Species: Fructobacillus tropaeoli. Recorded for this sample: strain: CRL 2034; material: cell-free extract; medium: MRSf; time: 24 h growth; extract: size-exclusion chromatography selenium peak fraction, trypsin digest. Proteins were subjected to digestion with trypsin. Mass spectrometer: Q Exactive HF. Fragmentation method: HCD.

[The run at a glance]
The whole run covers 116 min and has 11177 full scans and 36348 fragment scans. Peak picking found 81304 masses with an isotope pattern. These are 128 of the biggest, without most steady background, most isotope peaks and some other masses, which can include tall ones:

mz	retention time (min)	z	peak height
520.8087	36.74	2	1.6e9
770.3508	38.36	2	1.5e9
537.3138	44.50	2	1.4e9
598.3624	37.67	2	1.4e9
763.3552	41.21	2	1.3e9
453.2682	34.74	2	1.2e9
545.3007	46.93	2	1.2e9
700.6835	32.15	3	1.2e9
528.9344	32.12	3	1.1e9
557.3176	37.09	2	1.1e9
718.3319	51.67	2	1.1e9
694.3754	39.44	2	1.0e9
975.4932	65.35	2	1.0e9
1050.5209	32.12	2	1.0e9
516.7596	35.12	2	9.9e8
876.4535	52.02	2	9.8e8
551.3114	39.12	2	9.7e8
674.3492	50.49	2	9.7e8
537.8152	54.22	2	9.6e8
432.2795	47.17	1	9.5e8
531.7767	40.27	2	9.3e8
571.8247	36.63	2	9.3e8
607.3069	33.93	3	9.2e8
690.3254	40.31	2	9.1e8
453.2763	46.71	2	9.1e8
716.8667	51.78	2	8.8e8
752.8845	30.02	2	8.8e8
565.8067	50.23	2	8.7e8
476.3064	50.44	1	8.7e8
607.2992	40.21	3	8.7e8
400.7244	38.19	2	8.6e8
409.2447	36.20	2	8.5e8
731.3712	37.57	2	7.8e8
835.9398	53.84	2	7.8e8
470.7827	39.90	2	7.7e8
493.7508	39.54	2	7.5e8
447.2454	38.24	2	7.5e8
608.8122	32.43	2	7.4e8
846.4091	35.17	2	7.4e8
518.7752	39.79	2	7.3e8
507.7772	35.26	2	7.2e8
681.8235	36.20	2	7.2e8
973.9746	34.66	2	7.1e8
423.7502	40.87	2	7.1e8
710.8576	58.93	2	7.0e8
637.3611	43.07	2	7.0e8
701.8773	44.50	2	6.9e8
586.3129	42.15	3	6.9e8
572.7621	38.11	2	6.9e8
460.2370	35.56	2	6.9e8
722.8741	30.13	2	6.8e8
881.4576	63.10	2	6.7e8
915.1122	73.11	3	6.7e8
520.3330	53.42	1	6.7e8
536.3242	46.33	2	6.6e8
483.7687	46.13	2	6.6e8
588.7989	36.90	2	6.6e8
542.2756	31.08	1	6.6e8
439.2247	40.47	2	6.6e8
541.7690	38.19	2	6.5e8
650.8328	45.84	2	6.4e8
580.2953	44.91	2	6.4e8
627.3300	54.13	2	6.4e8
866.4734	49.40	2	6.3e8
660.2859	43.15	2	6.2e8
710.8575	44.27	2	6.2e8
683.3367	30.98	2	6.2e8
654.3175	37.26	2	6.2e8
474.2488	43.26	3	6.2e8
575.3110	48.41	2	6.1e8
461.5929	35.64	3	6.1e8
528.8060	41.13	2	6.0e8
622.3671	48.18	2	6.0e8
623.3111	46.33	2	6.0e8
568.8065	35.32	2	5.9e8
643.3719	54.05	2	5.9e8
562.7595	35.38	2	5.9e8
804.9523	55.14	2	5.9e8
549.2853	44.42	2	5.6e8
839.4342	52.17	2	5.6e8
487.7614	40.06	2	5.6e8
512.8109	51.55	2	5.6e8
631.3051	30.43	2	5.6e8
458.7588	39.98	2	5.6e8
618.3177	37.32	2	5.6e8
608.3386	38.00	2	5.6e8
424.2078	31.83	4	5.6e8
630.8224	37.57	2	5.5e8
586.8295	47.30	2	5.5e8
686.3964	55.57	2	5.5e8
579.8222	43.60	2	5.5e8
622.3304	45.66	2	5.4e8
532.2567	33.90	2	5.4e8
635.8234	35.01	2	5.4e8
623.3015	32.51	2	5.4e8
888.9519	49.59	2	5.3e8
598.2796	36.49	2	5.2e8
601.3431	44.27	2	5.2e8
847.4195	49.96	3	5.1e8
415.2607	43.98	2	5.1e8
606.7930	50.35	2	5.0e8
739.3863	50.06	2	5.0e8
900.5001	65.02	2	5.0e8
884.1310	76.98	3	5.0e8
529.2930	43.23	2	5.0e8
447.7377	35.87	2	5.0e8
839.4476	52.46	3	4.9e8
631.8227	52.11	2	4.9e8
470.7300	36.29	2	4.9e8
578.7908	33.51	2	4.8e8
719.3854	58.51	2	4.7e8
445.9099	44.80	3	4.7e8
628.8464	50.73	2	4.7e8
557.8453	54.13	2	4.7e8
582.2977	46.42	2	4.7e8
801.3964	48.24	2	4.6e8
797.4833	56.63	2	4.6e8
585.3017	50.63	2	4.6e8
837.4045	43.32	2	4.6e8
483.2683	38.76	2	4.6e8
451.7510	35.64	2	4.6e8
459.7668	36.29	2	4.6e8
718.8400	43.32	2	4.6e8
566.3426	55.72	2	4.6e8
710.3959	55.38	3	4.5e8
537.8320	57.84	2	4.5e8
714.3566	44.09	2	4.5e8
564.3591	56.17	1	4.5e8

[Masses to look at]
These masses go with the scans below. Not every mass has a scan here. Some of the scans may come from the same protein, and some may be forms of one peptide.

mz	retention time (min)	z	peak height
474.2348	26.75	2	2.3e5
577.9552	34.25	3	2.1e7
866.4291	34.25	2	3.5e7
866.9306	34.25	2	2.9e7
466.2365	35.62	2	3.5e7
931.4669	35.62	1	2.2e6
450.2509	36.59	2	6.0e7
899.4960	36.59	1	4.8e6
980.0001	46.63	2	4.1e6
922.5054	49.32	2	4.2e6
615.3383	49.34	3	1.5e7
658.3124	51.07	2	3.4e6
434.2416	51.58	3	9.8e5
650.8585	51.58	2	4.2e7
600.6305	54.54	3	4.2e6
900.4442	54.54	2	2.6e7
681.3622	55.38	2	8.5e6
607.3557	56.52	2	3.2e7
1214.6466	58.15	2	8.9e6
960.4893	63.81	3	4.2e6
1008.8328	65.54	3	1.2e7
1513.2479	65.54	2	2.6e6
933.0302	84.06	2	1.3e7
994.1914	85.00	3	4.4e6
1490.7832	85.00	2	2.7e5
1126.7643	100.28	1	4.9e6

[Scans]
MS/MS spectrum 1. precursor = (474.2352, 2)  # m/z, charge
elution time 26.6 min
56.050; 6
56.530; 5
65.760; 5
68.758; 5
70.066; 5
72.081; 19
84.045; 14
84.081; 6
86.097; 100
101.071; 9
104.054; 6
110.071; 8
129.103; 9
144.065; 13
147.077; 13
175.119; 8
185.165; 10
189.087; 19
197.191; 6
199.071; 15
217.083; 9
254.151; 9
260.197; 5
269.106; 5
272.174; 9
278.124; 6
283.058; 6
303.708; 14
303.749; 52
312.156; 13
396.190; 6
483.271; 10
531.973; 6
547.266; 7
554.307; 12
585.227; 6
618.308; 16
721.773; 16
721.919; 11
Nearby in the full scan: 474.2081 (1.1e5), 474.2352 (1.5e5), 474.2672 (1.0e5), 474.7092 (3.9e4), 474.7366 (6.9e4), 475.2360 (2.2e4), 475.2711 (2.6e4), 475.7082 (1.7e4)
Best hit: DTLAQM[Oxidation]PR, probability 99%
Source protein: P-type Ca(2+) transporter (pacL, A0A3F3H4F5)
Labelled peaks:
ion	m/z
Imm-P	70.066
Imm-Q-NH3	84.045
Imm-L/I	86.097
Imm-Q	101.071
Imm-M	104.054
y1	175.119
a2	189.087
b2-H2O	199.071
b2	217.083
y2	272.174
b3-H2O	312.156
y4-CH4SO	483.271
y4	547.266
y5-CH4SO	554.307
y5	618.308

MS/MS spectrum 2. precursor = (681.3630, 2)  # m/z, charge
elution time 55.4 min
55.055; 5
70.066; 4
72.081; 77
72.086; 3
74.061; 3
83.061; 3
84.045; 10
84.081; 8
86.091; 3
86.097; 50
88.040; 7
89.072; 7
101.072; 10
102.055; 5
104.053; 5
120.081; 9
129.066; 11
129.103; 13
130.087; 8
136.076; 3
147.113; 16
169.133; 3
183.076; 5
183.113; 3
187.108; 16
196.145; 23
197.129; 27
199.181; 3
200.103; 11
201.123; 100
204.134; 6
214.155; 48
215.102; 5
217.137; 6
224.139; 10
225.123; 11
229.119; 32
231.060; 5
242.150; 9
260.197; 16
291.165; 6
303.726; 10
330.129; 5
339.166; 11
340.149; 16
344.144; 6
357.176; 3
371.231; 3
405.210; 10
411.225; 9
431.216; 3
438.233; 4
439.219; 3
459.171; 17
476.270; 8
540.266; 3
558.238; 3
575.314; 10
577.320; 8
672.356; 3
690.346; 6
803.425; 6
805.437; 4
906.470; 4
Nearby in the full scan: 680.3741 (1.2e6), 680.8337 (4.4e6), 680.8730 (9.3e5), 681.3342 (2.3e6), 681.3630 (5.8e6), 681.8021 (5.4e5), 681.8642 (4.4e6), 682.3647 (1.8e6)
Best hit: QIDVTDLTSELK, probability 99%
Source protein: P-type Ca(2+) transporter (pacL, A0A3F3H4F5)
Labelled peaks:
ion	m/z
Imm-V	72.081
Imm-T	74.061
Imm-E-H2O	84.045
Imm-K-NH3	84.081
Imm-L/I	86.097
Imm-D	88.040
a1	101.072
Imm-E	102.055
y1-H2O	129.103
y1-NH3	130.087
y1	147.113
int. VT-H2O	183.113
int. DV-CO	187.108
int. VT	201.123
a2	214.155
int. DV	215.102
b2-H2O	224.139
b2-NH3	225.123
int. ID	229.119
b2	242.150
y2	260.197
b3-H2O	339.166
b3-NH3	340.149
b3	357.176
y3-H2O	371.231
int. TDLT	431.216
b4-H2O	438.233
b4-NH3	439.219
y4	476.270
b5-NH3	540.266
y5	577.320
parent-H2O^2	672.356
y7	805.437
y8	906.470

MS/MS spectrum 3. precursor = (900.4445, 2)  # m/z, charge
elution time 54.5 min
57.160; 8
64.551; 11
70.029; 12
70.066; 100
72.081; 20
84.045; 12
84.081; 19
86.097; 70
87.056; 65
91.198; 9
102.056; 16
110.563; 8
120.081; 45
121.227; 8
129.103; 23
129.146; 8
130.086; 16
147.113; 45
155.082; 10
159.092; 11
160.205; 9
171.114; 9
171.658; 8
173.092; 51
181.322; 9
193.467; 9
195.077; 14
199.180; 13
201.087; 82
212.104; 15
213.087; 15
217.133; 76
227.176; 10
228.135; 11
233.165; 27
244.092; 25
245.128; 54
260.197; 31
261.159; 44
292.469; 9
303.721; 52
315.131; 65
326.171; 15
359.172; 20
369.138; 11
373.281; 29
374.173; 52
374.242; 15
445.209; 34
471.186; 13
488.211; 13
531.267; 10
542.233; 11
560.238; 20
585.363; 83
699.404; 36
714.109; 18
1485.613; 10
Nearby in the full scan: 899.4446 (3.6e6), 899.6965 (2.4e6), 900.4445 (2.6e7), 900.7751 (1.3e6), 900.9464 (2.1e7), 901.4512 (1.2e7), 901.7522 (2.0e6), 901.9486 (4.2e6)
Best hit: AENPFEADQVNPDLLK, probability 90%
Source protein: P-type Ca(2+) transporter (pacL, A0A3F3H4F5)
Labelled peaks:
ion	m/z
Imm-P	70.066
Imm-V	72.081
Imm-E-H2O	84.045
Imm-K-NH3	84.081
Imm-L/I	86.097
Imm-N	87.056
Imm-E	102.056
Imm-F	120.081
y1-H2O	129.103
y1-NH3	130.086
y1	147.113
a2	173.092
int. LL-CO	199.180
b2	201.087
int. NP	212.104
int. PD	213.087
int. PF-CO	217.133
int. LL	227.176
int. QV	228.135
int. EN	244.092
int. PF	245.128
y2	260.197
b3	315.131
int. PDL	326.171
int. NPF	359.172
y3	373.281
int. PFE	374.173
int. PFEA	445.209
int. ENPF	488.211
int. PFEAD	560.238
y5	585.363
y6	699.404

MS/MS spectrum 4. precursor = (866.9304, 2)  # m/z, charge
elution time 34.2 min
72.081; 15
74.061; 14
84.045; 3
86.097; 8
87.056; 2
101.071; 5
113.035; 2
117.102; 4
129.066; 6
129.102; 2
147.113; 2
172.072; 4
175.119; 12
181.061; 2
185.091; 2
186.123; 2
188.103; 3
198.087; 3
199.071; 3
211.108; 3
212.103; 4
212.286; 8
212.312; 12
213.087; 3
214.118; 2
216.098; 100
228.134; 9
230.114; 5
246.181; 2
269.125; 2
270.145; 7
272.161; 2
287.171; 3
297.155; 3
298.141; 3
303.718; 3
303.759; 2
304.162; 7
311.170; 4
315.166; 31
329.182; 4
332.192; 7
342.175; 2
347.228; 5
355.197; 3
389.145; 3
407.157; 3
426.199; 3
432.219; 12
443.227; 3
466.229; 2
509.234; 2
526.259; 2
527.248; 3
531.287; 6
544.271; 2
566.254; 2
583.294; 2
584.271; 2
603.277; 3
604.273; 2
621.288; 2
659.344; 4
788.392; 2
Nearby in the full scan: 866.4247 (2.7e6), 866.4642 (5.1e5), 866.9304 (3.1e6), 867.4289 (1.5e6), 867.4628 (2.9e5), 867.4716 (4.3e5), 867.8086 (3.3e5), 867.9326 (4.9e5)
Best hit: TNVQTGLTEEQVQER isolated at M+1, probability 99%
Source protein: P-type Ca(2+) transporter (pacL, A0A3F3H4F5)
Labelled peaks:
ion	m/z
Imm-V	72.081
a1	74.061
Imm-E-H2O	84.045
Imm-L/I	86.097
Imm-N	87.056
Imm-Q	101.071
y1	175.119
int. NV-CO	186.123
a2	188.103
b2-H2O	198.087
b2-NH3	199.071
int. QT-H2O	212.103
int. NV	214.118
b2	216.098
int. VQ	228.134
int. QT	230.114
int. TGL	272.161
a3	287.171
b3-H2O	297.155
b3-NH3	298.141
y2	304.162
int. VQT-H2O	311.170
b3	315.166
int. VQT	329.182
int. NVQ	342.175
b4-NH3	426.199
y3	432.219
b4	443.227
b5-H2O	526.259
b5-NH3	527.248
y4	531.287
b5	544.271
b6-NH3	584.271
y5	659.344
y6	788.392

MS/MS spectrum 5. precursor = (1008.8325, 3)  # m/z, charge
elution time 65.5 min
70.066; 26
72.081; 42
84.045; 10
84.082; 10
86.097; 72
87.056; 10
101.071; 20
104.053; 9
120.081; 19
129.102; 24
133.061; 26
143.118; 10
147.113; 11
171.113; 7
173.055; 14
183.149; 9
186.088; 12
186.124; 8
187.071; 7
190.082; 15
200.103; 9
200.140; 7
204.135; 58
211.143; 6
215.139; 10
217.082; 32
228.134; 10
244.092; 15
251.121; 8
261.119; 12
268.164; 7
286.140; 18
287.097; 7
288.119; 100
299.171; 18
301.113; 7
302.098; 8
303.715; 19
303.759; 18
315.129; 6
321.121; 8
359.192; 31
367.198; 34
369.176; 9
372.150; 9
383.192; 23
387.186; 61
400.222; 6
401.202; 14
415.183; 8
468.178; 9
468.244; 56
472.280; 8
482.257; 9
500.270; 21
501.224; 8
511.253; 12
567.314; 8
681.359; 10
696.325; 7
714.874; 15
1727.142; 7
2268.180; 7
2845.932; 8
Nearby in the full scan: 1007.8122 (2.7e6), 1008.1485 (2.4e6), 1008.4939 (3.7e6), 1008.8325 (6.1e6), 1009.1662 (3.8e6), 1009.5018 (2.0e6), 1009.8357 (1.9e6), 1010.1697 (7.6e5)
Best hit: TDAVLTGDNLPLGDQANLAFMNANVTYGK isolated at M+1, probability 85%; alternatively something unlisted, probability 15%
Source protein: P-type Ca(2+) transporter (pacL, A0A3F3H4F5)
Labelled peaks:
ion	m/z
Imm-P	70.066
Imm-V	72.081
Imm-Q-NH3	84.045
Imm-K-NH3	84.082
Imm-L/I	86.097
Imm-N	87.056
Imm-Q	101.071
Imm-M	104.053
Imm-F	120.081
y1-H2O	129.102
int. AV-CO	143.118
y1	147.113
int. AV	171.113
int. GD	173.055
int. LP-CO	183.149
int. AN	186.088
y2-H2O	186.124
int. DA	187.071
int. QA	200.103
int. NL-CO	200.140
y2	204.135
int. LP	211.143
int. LT	215.139
b2	217.082
int. NL	228.134
int. DQ	244.092
int. PLG	268.164
int. DAV	286.140
int. GDN	287.097
b3	288.119
int. ANL	299.171
int. GDQ	301.113
int. DQA	315.129
a4	359.192
y3	367.198
b4-H2O	369.176
int. GDQA	372.150
int. PLGD	383.192
b4	387.186
y4	468.244
a5	472.280
b5-H2O	482.257
b5	500.270
int. PLGDQ	511.253
y5	567.314
y6	681.359

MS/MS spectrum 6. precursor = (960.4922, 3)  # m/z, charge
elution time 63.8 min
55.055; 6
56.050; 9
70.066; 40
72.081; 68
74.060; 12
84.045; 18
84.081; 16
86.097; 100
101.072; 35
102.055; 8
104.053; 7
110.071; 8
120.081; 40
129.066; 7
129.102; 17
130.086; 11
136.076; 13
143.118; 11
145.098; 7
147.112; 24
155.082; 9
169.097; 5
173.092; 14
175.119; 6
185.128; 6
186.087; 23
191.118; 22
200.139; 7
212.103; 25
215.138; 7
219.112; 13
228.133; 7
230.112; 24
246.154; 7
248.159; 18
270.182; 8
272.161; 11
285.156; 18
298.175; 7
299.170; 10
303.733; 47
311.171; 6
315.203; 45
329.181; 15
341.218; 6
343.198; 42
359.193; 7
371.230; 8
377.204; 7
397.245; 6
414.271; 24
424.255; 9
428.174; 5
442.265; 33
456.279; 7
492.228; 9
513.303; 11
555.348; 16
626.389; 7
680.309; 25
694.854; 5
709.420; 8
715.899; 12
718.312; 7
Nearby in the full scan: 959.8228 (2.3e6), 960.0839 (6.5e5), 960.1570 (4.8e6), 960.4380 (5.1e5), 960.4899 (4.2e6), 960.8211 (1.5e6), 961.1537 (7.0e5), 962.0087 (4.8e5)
Best hit: ATGIVIATGMQTQVGQIAESLQSTDETK isolated at M+2, probability 90%
Source protein: P-type Ca(2+) transporter (pacL, A0A3F3H4F5)
Labelled peaks:
ion	m/z
Imm-V	72.081
y1^2	74.060
Imm-E-H2O	84.045
Imm-K-NH3	84.081
Imm-L/I	86.097
Imm-Q	101.072
Imm-E	102.055
Imm-M	104.053
y1-H2O	129.102
y1-NH3	130.086
a2	145.098
y1	147.112
b2-H2O	155.082
b2	173.092
int. IA	185.128
int. GQ	186.087
int. QV-CO	200.139
b3-H2O	212.103
int. QV	228.133
b3	230.112
y2	248.159
int. GIV	270.182
int. TGI	272.161
int. QVG	285.156
int. GQI	299.170
int. TQV-H2O	311.171
a4	315.203
int. TQV	329.181
b4	343.198
y3-H2O	359.193
int. TGIV	371.230
y3	377.204
a5	414.271
b5-H2O	424.255
b5	442.265
y4	492.228
b6	555.348
b7	626.389
y6	680.309
b8-H2O	709.420

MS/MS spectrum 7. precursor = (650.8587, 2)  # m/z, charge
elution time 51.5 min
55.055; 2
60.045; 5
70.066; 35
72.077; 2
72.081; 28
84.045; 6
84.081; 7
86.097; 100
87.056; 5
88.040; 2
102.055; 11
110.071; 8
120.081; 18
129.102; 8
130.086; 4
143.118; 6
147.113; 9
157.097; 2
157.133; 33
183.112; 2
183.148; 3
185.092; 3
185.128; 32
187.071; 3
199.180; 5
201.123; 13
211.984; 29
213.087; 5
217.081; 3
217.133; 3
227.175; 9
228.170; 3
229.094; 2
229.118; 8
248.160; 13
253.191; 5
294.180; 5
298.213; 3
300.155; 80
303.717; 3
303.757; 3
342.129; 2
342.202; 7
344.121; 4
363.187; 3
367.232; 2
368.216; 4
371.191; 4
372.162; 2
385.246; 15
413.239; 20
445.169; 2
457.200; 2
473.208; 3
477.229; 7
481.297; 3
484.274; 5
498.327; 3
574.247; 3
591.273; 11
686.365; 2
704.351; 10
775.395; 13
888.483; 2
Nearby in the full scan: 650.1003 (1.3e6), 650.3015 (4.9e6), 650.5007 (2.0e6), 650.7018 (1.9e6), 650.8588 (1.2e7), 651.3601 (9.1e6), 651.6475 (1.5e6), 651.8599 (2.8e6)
Best hit: LADLLALNNDTK, probability 99%
Source protein: P-type Ca(2+) transporter (pacL, A0A3F3H4F5)
Labelled peaks:
ion	m/z
Imm-K-NH3	84.081
Imm-L/I	86.097
Imm-N	87.056
Imm-D	88.040
y1-H2O	129.102
y1-NH3	130.086
y1	147.113
a2	157.133
b2	185.128
int. AD	187.071
int. LL-CO	199.180
int. DL-CO	201.123
int. DT	217.081
int. LL	227.175
int. NN	229.094
int. DL	229.118
y2	248.160
int. LLA	298.213
b3	300.155
int. DLL	342.202
int. NND	344.121
y3	363.187
a4	385.246
b4	413.239
int. NNDT	445.169
y4	477.229
y5-NH3	574.247
y5	591.273
y6	704.351
y7	775.395
y8	888.483

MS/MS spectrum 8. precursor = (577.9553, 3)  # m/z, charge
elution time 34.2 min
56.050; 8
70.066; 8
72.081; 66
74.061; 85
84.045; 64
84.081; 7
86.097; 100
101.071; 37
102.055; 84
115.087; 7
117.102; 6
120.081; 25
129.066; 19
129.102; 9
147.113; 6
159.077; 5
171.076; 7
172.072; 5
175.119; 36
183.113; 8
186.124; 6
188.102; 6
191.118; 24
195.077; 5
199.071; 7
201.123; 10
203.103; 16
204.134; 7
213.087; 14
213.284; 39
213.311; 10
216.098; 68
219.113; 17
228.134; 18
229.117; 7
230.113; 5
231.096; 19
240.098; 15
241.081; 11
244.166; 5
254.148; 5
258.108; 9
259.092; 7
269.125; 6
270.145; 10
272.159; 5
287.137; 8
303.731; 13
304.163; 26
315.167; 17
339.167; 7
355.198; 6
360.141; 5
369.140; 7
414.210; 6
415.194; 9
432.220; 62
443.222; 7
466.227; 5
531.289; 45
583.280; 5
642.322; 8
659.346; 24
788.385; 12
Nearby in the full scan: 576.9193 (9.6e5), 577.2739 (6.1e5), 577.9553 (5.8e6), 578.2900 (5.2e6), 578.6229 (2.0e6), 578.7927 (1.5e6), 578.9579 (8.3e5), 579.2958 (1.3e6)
Best hit: TNVQTGLTEEQVQER, probability 99%
Source protein: P-type Ca(2+) transporter (pacL, A0A3F3H4F5)
Labelled peaks:
ion	m/z
Imm-V	72.081
a1	74.061
Imm-E-H2O	84.045
Imm-L/I	86.097
Imm-Q	101.071
Imm-E	102.055
int. TG	159.077
y1	175.119
a2	188.102
b2-NH3	199.071
int. TE-CO	203.103
int. TE-H2O	213.087
b2	216.098
int. VQ	228.134
int. QT	230.113
int. TE	231.096
int. EQ-H2O	240.098
int. EE-H2O	241.081
int. TGL-H2O	254.148
int. EQ	258.108
int. EE	259.092
int. TGL	272.159
y2-NH3	287.137
y2	304.163
b3	315.167
int. TEE	360.141
y3-H2O	414.210
y3-NH3	415.194
y3	432.220
b4	443.222
y4	531.289
b6-H2O	583.280
y5-NH3	642.322
y5	659.346
y6	788.385

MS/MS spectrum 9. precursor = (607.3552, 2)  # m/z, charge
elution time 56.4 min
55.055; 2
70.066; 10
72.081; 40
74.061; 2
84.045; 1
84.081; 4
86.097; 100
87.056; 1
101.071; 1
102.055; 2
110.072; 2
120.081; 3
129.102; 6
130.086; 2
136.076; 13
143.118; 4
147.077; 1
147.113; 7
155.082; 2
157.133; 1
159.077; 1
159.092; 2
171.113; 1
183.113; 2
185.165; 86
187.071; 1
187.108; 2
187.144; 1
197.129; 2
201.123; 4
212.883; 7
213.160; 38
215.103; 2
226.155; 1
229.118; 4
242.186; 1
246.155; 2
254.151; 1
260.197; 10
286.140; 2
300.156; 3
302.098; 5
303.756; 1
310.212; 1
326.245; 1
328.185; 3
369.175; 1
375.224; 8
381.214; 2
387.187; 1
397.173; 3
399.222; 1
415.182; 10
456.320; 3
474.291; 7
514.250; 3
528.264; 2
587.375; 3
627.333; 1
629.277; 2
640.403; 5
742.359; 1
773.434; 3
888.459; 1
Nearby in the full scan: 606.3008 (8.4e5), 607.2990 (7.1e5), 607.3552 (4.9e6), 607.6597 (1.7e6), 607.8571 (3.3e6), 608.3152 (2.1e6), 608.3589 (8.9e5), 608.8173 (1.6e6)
Best hit: LVLDGEIVDLK, probability 99%
Source protein: P-type Ca(2+) transporter (pacL, A0A3F3H4F5)
Labelled peaks:
ion	m/z
Imm-V	72.081
Imm-E-H2O	84.045
Imm-K-NH3	84.081
Imm-L/I	86.097
Imm-E	102.055
y1-H2O	129.102
y1-NH3	130.086
y1	147.113
int. GE-CO	159.077
a2	185.165
int. GE	187.071
int. VD-CO	187.108
int. LD-CO	201.123
b2	213.160
int. VD	215.103
int. LD	229.118
y2-H2O	242.186
y2	260.197
int. LDG	286.140
int. GEI	300.156
int. DGE	302.098
b3	326.245
int. VLD	328.185
y3	375.224
int. GEIV	399.222
int. LDGE	415.182
y4	474.291
y5	587.375
b6	627.333
y7	773.434
y8	888.459

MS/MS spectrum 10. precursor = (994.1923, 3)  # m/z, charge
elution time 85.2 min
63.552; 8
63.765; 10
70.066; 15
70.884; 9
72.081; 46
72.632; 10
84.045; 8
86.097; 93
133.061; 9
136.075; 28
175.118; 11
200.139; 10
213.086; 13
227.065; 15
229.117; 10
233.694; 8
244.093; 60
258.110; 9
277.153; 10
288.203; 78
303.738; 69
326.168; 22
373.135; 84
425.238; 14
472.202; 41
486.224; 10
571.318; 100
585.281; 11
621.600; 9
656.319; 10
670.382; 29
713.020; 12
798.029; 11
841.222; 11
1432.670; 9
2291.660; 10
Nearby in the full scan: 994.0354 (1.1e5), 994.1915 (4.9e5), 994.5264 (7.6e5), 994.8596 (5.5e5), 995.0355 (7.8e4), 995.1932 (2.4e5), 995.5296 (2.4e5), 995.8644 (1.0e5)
Best hit: DQEVLAPDLVVGDLVYLEAGDVVPADLR, probability 90%
Source protein: P-type Ca(2+) transporter (pacL, A0A3F3H4F5)
Labelled peaks:
ion	m/z
Imm-P	70.066
Imm-V	72.081
Imm-E-H2O	84.045
Imm-L/I	86.097
Imm-Y	136.075
y1	175.118
int. PD	213.086
b2-NH3	227.065
int. EV	229.117
b2	244.093
y5-H2O^2	277.153
y2	288.203
int. PDL	326.168
b3	373.135
int. PDLV	425.238
b4	472.202
y5	571.318
b5	585.281
b6	656.319
y6	670.382

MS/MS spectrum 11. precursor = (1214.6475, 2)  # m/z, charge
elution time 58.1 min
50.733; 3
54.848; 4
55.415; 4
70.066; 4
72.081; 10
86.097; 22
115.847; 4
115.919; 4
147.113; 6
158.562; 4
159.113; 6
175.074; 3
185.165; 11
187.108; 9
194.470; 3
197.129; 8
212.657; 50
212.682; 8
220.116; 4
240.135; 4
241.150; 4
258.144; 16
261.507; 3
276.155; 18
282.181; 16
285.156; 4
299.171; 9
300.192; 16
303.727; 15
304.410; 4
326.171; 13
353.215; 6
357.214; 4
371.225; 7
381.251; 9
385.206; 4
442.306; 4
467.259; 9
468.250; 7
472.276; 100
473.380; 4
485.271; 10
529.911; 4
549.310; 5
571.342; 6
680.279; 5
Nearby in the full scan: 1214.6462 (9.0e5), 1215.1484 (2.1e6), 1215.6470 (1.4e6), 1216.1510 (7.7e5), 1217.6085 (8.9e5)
Best hit: LVSVANLQVEESTLTGESVPVEK, probability 60%; alternatively something unlisted, probability 40%
Source protein: P-type Ca(2+) transporter (pacL, A0A3F3H4F5), if the peptide is right
Labelled peaks:
ion	m/z
Imm-P	70.066
Imm-V	72.081
Imm-L/I	86.097
y1	147.113
int. VS-CO	159.113
a2	185.165
int. VS	187.108
int. VP	197.129
y2-H2O	258.144
y2	276.155
b3-H2O	282.181
int. VAN	285.156
int. ANL	299.171
b3	300.192
int. PVE	326.171
y3-H2O	357.214
b4-H2O	381.251
y4	472.276
y5	571.342

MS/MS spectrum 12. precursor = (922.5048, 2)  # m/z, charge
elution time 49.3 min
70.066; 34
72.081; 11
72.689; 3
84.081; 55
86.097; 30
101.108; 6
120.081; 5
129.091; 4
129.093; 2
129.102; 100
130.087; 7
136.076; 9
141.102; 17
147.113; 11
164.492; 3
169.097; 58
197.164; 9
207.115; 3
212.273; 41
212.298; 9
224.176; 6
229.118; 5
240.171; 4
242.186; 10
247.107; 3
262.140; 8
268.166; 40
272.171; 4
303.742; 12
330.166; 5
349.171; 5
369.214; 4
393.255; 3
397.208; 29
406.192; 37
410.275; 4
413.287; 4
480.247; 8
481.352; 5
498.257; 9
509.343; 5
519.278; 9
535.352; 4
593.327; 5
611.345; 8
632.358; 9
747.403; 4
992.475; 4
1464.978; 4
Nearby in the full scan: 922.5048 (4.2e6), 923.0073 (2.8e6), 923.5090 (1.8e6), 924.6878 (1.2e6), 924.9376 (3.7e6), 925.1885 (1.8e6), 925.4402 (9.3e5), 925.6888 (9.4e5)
Best hit: KLPAVETLGSTDIIGSDK, probability 99%
Source protein: P-type Ca(2+) transporter (pacL, A0A3F3H4F5)
Labelled peaks:
ion	m/z
Imm-P	70.066
Imm-V	72.081
Imm-K-NH3	84.081
Imm-L/I	86.097
a1	101.108
y1-H2O	129.102
y1-NH3	130.087
y1	147.113
b2-H2O	224.176
b2	242.186
y2	262.140
int. PAV	268.166
int. VET	330.166
y3	349.171
b4-NH3	393.255
int. PAVE	397.208
y4	406.192
b4	410.275
int. PAVET	498.257
b5	509.343
y5	519.278
y6	632.358
y10	992.475

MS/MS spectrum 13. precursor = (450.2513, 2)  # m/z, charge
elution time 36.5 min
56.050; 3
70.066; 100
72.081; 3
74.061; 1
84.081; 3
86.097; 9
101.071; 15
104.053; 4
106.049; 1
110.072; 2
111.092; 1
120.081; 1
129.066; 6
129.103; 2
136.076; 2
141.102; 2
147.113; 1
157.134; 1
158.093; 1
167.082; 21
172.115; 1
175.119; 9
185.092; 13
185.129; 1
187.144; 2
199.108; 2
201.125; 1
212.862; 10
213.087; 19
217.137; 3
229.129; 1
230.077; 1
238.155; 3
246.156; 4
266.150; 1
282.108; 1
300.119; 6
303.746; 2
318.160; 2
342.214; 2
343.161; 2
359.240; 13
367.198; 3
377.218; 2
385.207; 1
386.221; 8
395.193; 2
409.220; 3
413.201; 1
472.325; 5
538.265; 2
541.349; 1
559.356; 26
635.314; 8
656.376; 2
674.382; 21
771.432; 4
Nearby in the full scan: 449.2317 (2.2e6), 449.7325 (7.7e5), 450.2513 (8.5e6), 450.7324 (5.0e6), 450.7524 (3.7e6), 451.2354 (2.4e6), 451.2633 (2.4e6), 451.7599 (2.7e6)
Best hit: GAPDSILAR, probability 99%
Source protein: P-type Ca(2+) transporter (pacL, A0A3F3H4F5)
Labelled peaks:
ion	m/z
Imm-P	70.066
Imm-L/I	86.097
a2	101.071
b2	129.066
int. LA-CO	157.134
y1-NH3	158.093
y1	175.119
int. PD-CO	185.092
int. LA	185.129
int. SI	201.125
int. PD	213.087
y2-NH3	229.129
y2	246.156
int. PDS-H2O	282.108
int. PDS	300.119
y3-NH3	342.214
y3	359.240
y7-H2O^2	377.218
y7^2	386.221
int. PDSI	413.201
y4	472.325
y5-H2O	541.349
y5	559.356
y6-H2O	656.376
y6	674.382
y7	771.432

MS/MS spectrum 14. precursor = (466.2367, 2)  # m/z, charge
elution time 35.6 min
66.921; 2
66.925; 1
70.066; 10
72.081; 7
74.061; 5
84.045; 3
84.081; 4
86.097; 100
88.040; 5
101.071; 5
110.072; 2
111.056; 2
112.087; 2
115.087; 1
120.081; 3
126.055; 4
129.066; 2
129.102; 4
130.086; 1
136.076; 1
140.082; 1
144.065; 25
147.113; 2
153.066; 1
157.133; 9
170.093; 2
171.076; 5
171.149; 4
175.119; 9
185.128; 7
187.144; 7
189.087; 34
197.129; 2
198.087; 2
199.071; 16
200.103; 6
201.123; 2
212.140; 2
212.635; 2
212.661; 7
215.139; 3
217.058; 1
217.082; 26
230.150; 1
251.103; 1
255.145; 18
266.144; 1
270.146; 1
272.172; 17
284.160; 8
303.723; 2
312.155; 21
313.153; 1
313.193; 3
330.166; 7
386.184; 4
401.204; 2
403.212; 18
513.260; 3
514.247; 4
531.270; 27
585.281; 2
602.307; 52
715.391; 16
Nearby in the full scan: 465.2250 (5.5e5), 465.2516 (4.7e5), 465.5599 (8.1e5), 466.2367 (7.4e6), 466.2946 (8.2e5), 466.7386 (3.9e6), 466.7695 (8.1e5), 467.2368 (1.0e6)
Against scan 1, this peptide measures about 16.00 Da lighter. Shared peaks include scan 1's b2, y1 and y2. Moved by the same mass: scan 1's y4 to 531.270, y5 to 602.307.
Best hit: DTLAQMPR, probability 99%
Source protein: P-type Ca(2+) transporter (pacL, A0A3F3H4F5)
Labelled peaks:
ion	m/z
Imm-P	70.066
Imm-T	74.061
Imm-Q-NH3	84.045
Imm-L/I	86.097
a1	88.040
Imm-Q	101.071
Imm-R-NH3	112.087
int. LA-CO	157.133
y1	175.119
int. LA	185.128
int. TL-CO	187.144
a2	189.087
int. TL-H2O	197.129
b2-H2O	199.071
int. AQ	200.103
int. TL	215.139
b2	217.082
y2-NH3	255.145
y2	272.172
b3-H2O	312.155
b3	330.166
y3-NH3	386.184
b4	401.204
y3	403.212
y4-H2O	513.260
y4-NH3	514.247
y4	531.270
y5-NH3	585.281
y5	602.307
y6	715.391

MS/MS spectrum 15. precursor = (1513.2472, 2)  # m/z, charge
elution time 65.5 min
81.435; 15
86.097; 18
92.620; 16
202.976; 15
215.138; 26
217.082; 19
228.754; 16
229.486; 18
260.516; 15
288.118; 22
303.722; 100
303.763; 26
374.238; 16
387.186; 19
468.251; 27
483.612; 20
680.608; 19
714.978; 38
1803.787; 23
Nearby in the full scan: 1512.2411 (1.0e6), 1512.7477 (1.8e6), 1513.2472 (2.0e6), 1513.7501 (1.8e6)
Best hit: TDAVLTGDNLPLGDQANLAFMNANVTYGK isolated at M+2, probability 55%; alternatively something unlisted, probability 45%
Source protein: P-type Ca(2+) transporter (pacL, A0A3F3H4F5), if the peptide is right
Labelled peaks:
ion	m/z
Imm-L/I	86.097
b2	217.082
b3	288.118
b4	387.186
y4	468.251

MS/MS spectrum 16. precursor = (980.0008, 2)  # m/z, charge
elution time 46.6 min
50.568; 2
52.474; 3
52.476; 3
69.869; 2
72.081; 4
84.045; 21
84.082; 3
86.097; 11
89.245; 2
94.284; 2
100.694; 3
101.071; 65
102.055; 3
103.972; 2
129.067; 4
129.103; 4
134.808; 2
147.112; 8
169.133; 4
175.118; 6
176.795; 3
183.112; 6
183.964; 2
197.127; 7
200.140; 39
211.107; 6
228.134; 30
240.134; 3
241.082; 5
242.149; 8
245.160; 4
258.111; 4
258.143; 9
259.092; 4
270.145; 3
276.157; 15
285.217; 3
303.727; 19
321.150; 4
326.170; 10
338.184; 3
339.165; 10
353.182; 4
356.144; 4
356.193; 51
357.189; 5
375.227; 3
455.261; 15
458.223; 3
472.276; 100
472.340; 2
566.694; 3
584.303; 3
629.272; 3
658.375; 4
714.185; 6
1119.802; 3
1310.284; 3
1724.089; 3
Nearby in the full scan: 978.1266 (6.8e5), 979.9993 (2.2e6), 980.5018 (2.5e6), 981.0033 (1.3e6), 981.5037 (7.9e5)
Best hit: NLQVEESTLTGESVPVEK, probability 99%
Source protein: P-type Ca(2+) transporter (pacL, A0A3F3H4F5)
Labelled peaks:
ion	m/z
Imm-V	72.081
Imm-E-H2O	84.045
Imm-K-NH3	84.082
Imm-L/I	86.097
Imm-Q	101.071
Imm-E	102.055
y1-H2O	129.103
y1	147.112
int. VP-CO	169.133
int. VP	197.127
a2	200.140
b2-NH3	211.107
b2	228.134
int. EE-H2O	241.082
int. LQ	242.149
y2-H2O	258.143
int. EE	259.092
y2	276.157
int. PVE	326.170
b3-H2O	338.184
b3-NH3	339.165
b3	356.193
y3	375.227
b4	455.261
y4	472.276
b5	584.303
y6	658.375

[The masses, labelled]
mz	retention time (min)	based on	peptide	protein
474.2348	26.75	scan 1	DTLAQM[Oxidation]PR	pacL
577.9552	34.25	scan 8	TNVQTGLTEEQVQER	pacL
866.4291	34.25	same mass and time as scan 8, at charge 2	TNVQTGLTEEQVQER	pacL
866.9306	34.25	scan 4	TNVQTGLTEEQVQER isolated at M+1	pacL
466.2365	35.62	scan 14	DTLAQMPR	pacL
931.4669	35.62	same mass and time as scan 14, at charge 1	DTLAQMPR	pacL
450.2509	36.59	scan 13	GAPDSILAR	pacL
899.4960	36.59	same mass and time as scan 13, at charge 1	GAPDSILAR	pacL
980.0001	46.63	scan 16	NLQVEESTLTGESVPVEK	pacL
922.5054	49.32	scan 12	KLPAVETLGSTDIIGSDK	pacL
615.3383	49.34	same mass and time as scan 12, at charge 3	KLPAVETLGSTDIIGSDK	pacL
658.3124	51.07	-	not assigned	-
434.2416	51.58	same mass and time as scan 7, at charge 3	LADLLALNNDTK	pacL
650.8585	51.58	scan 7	LADLLALNNDTK	pacL
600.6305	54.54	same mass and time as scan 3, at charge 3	AENPFEADQVNPDLLK	pacL
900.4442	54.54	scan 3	AENPFEADQVNPDLLK	pacL
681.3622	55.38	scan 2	QIDVTDLTSELK	pacL
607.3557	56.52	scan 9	LVLDGEIVDLK	pacL
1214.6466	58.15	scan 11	LVSVANLQVEESTLTGESVPVEK (uncertain)	pacL, if the peptide is right
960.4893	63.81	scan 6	ATGIVIATGMQTQVGQIAESLQSTDETK isolated at M+2	pacL
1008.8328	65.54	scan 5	TDAVLTGDNLPLGDQANLAFMNANVTYGK isolated at M+1	pacL
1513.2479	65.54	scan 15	TDAVLTGDNLPLGDQANLAFMNANVTYGK isolated at M+2 (uncertain)	pacL, if the peptide is right
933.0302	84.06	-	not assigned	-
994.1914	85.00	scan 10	DQEVLAPDLVVGDLVYLEAGDVVPADLR	pacL
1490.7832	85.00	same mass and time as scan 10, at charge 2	DQEVLAPDLVVGDLVYLEAGDVVPADLR	pacL
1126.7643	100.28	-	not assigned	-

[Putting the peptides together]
- Scans 1, 2, 3, 4, 5, 6, 7, 8, 9, 10, 12, 13, 14 and 16: 12 peptides of P-type Ca(2+) transporter (pacL, A0A3F3H4F5). These scans cover residues 7-33, 126-153, 159-233, 313-330, 344-382, 410-417 and 446-454 of its 892 residues. Scans 11 and 15 may belong here too.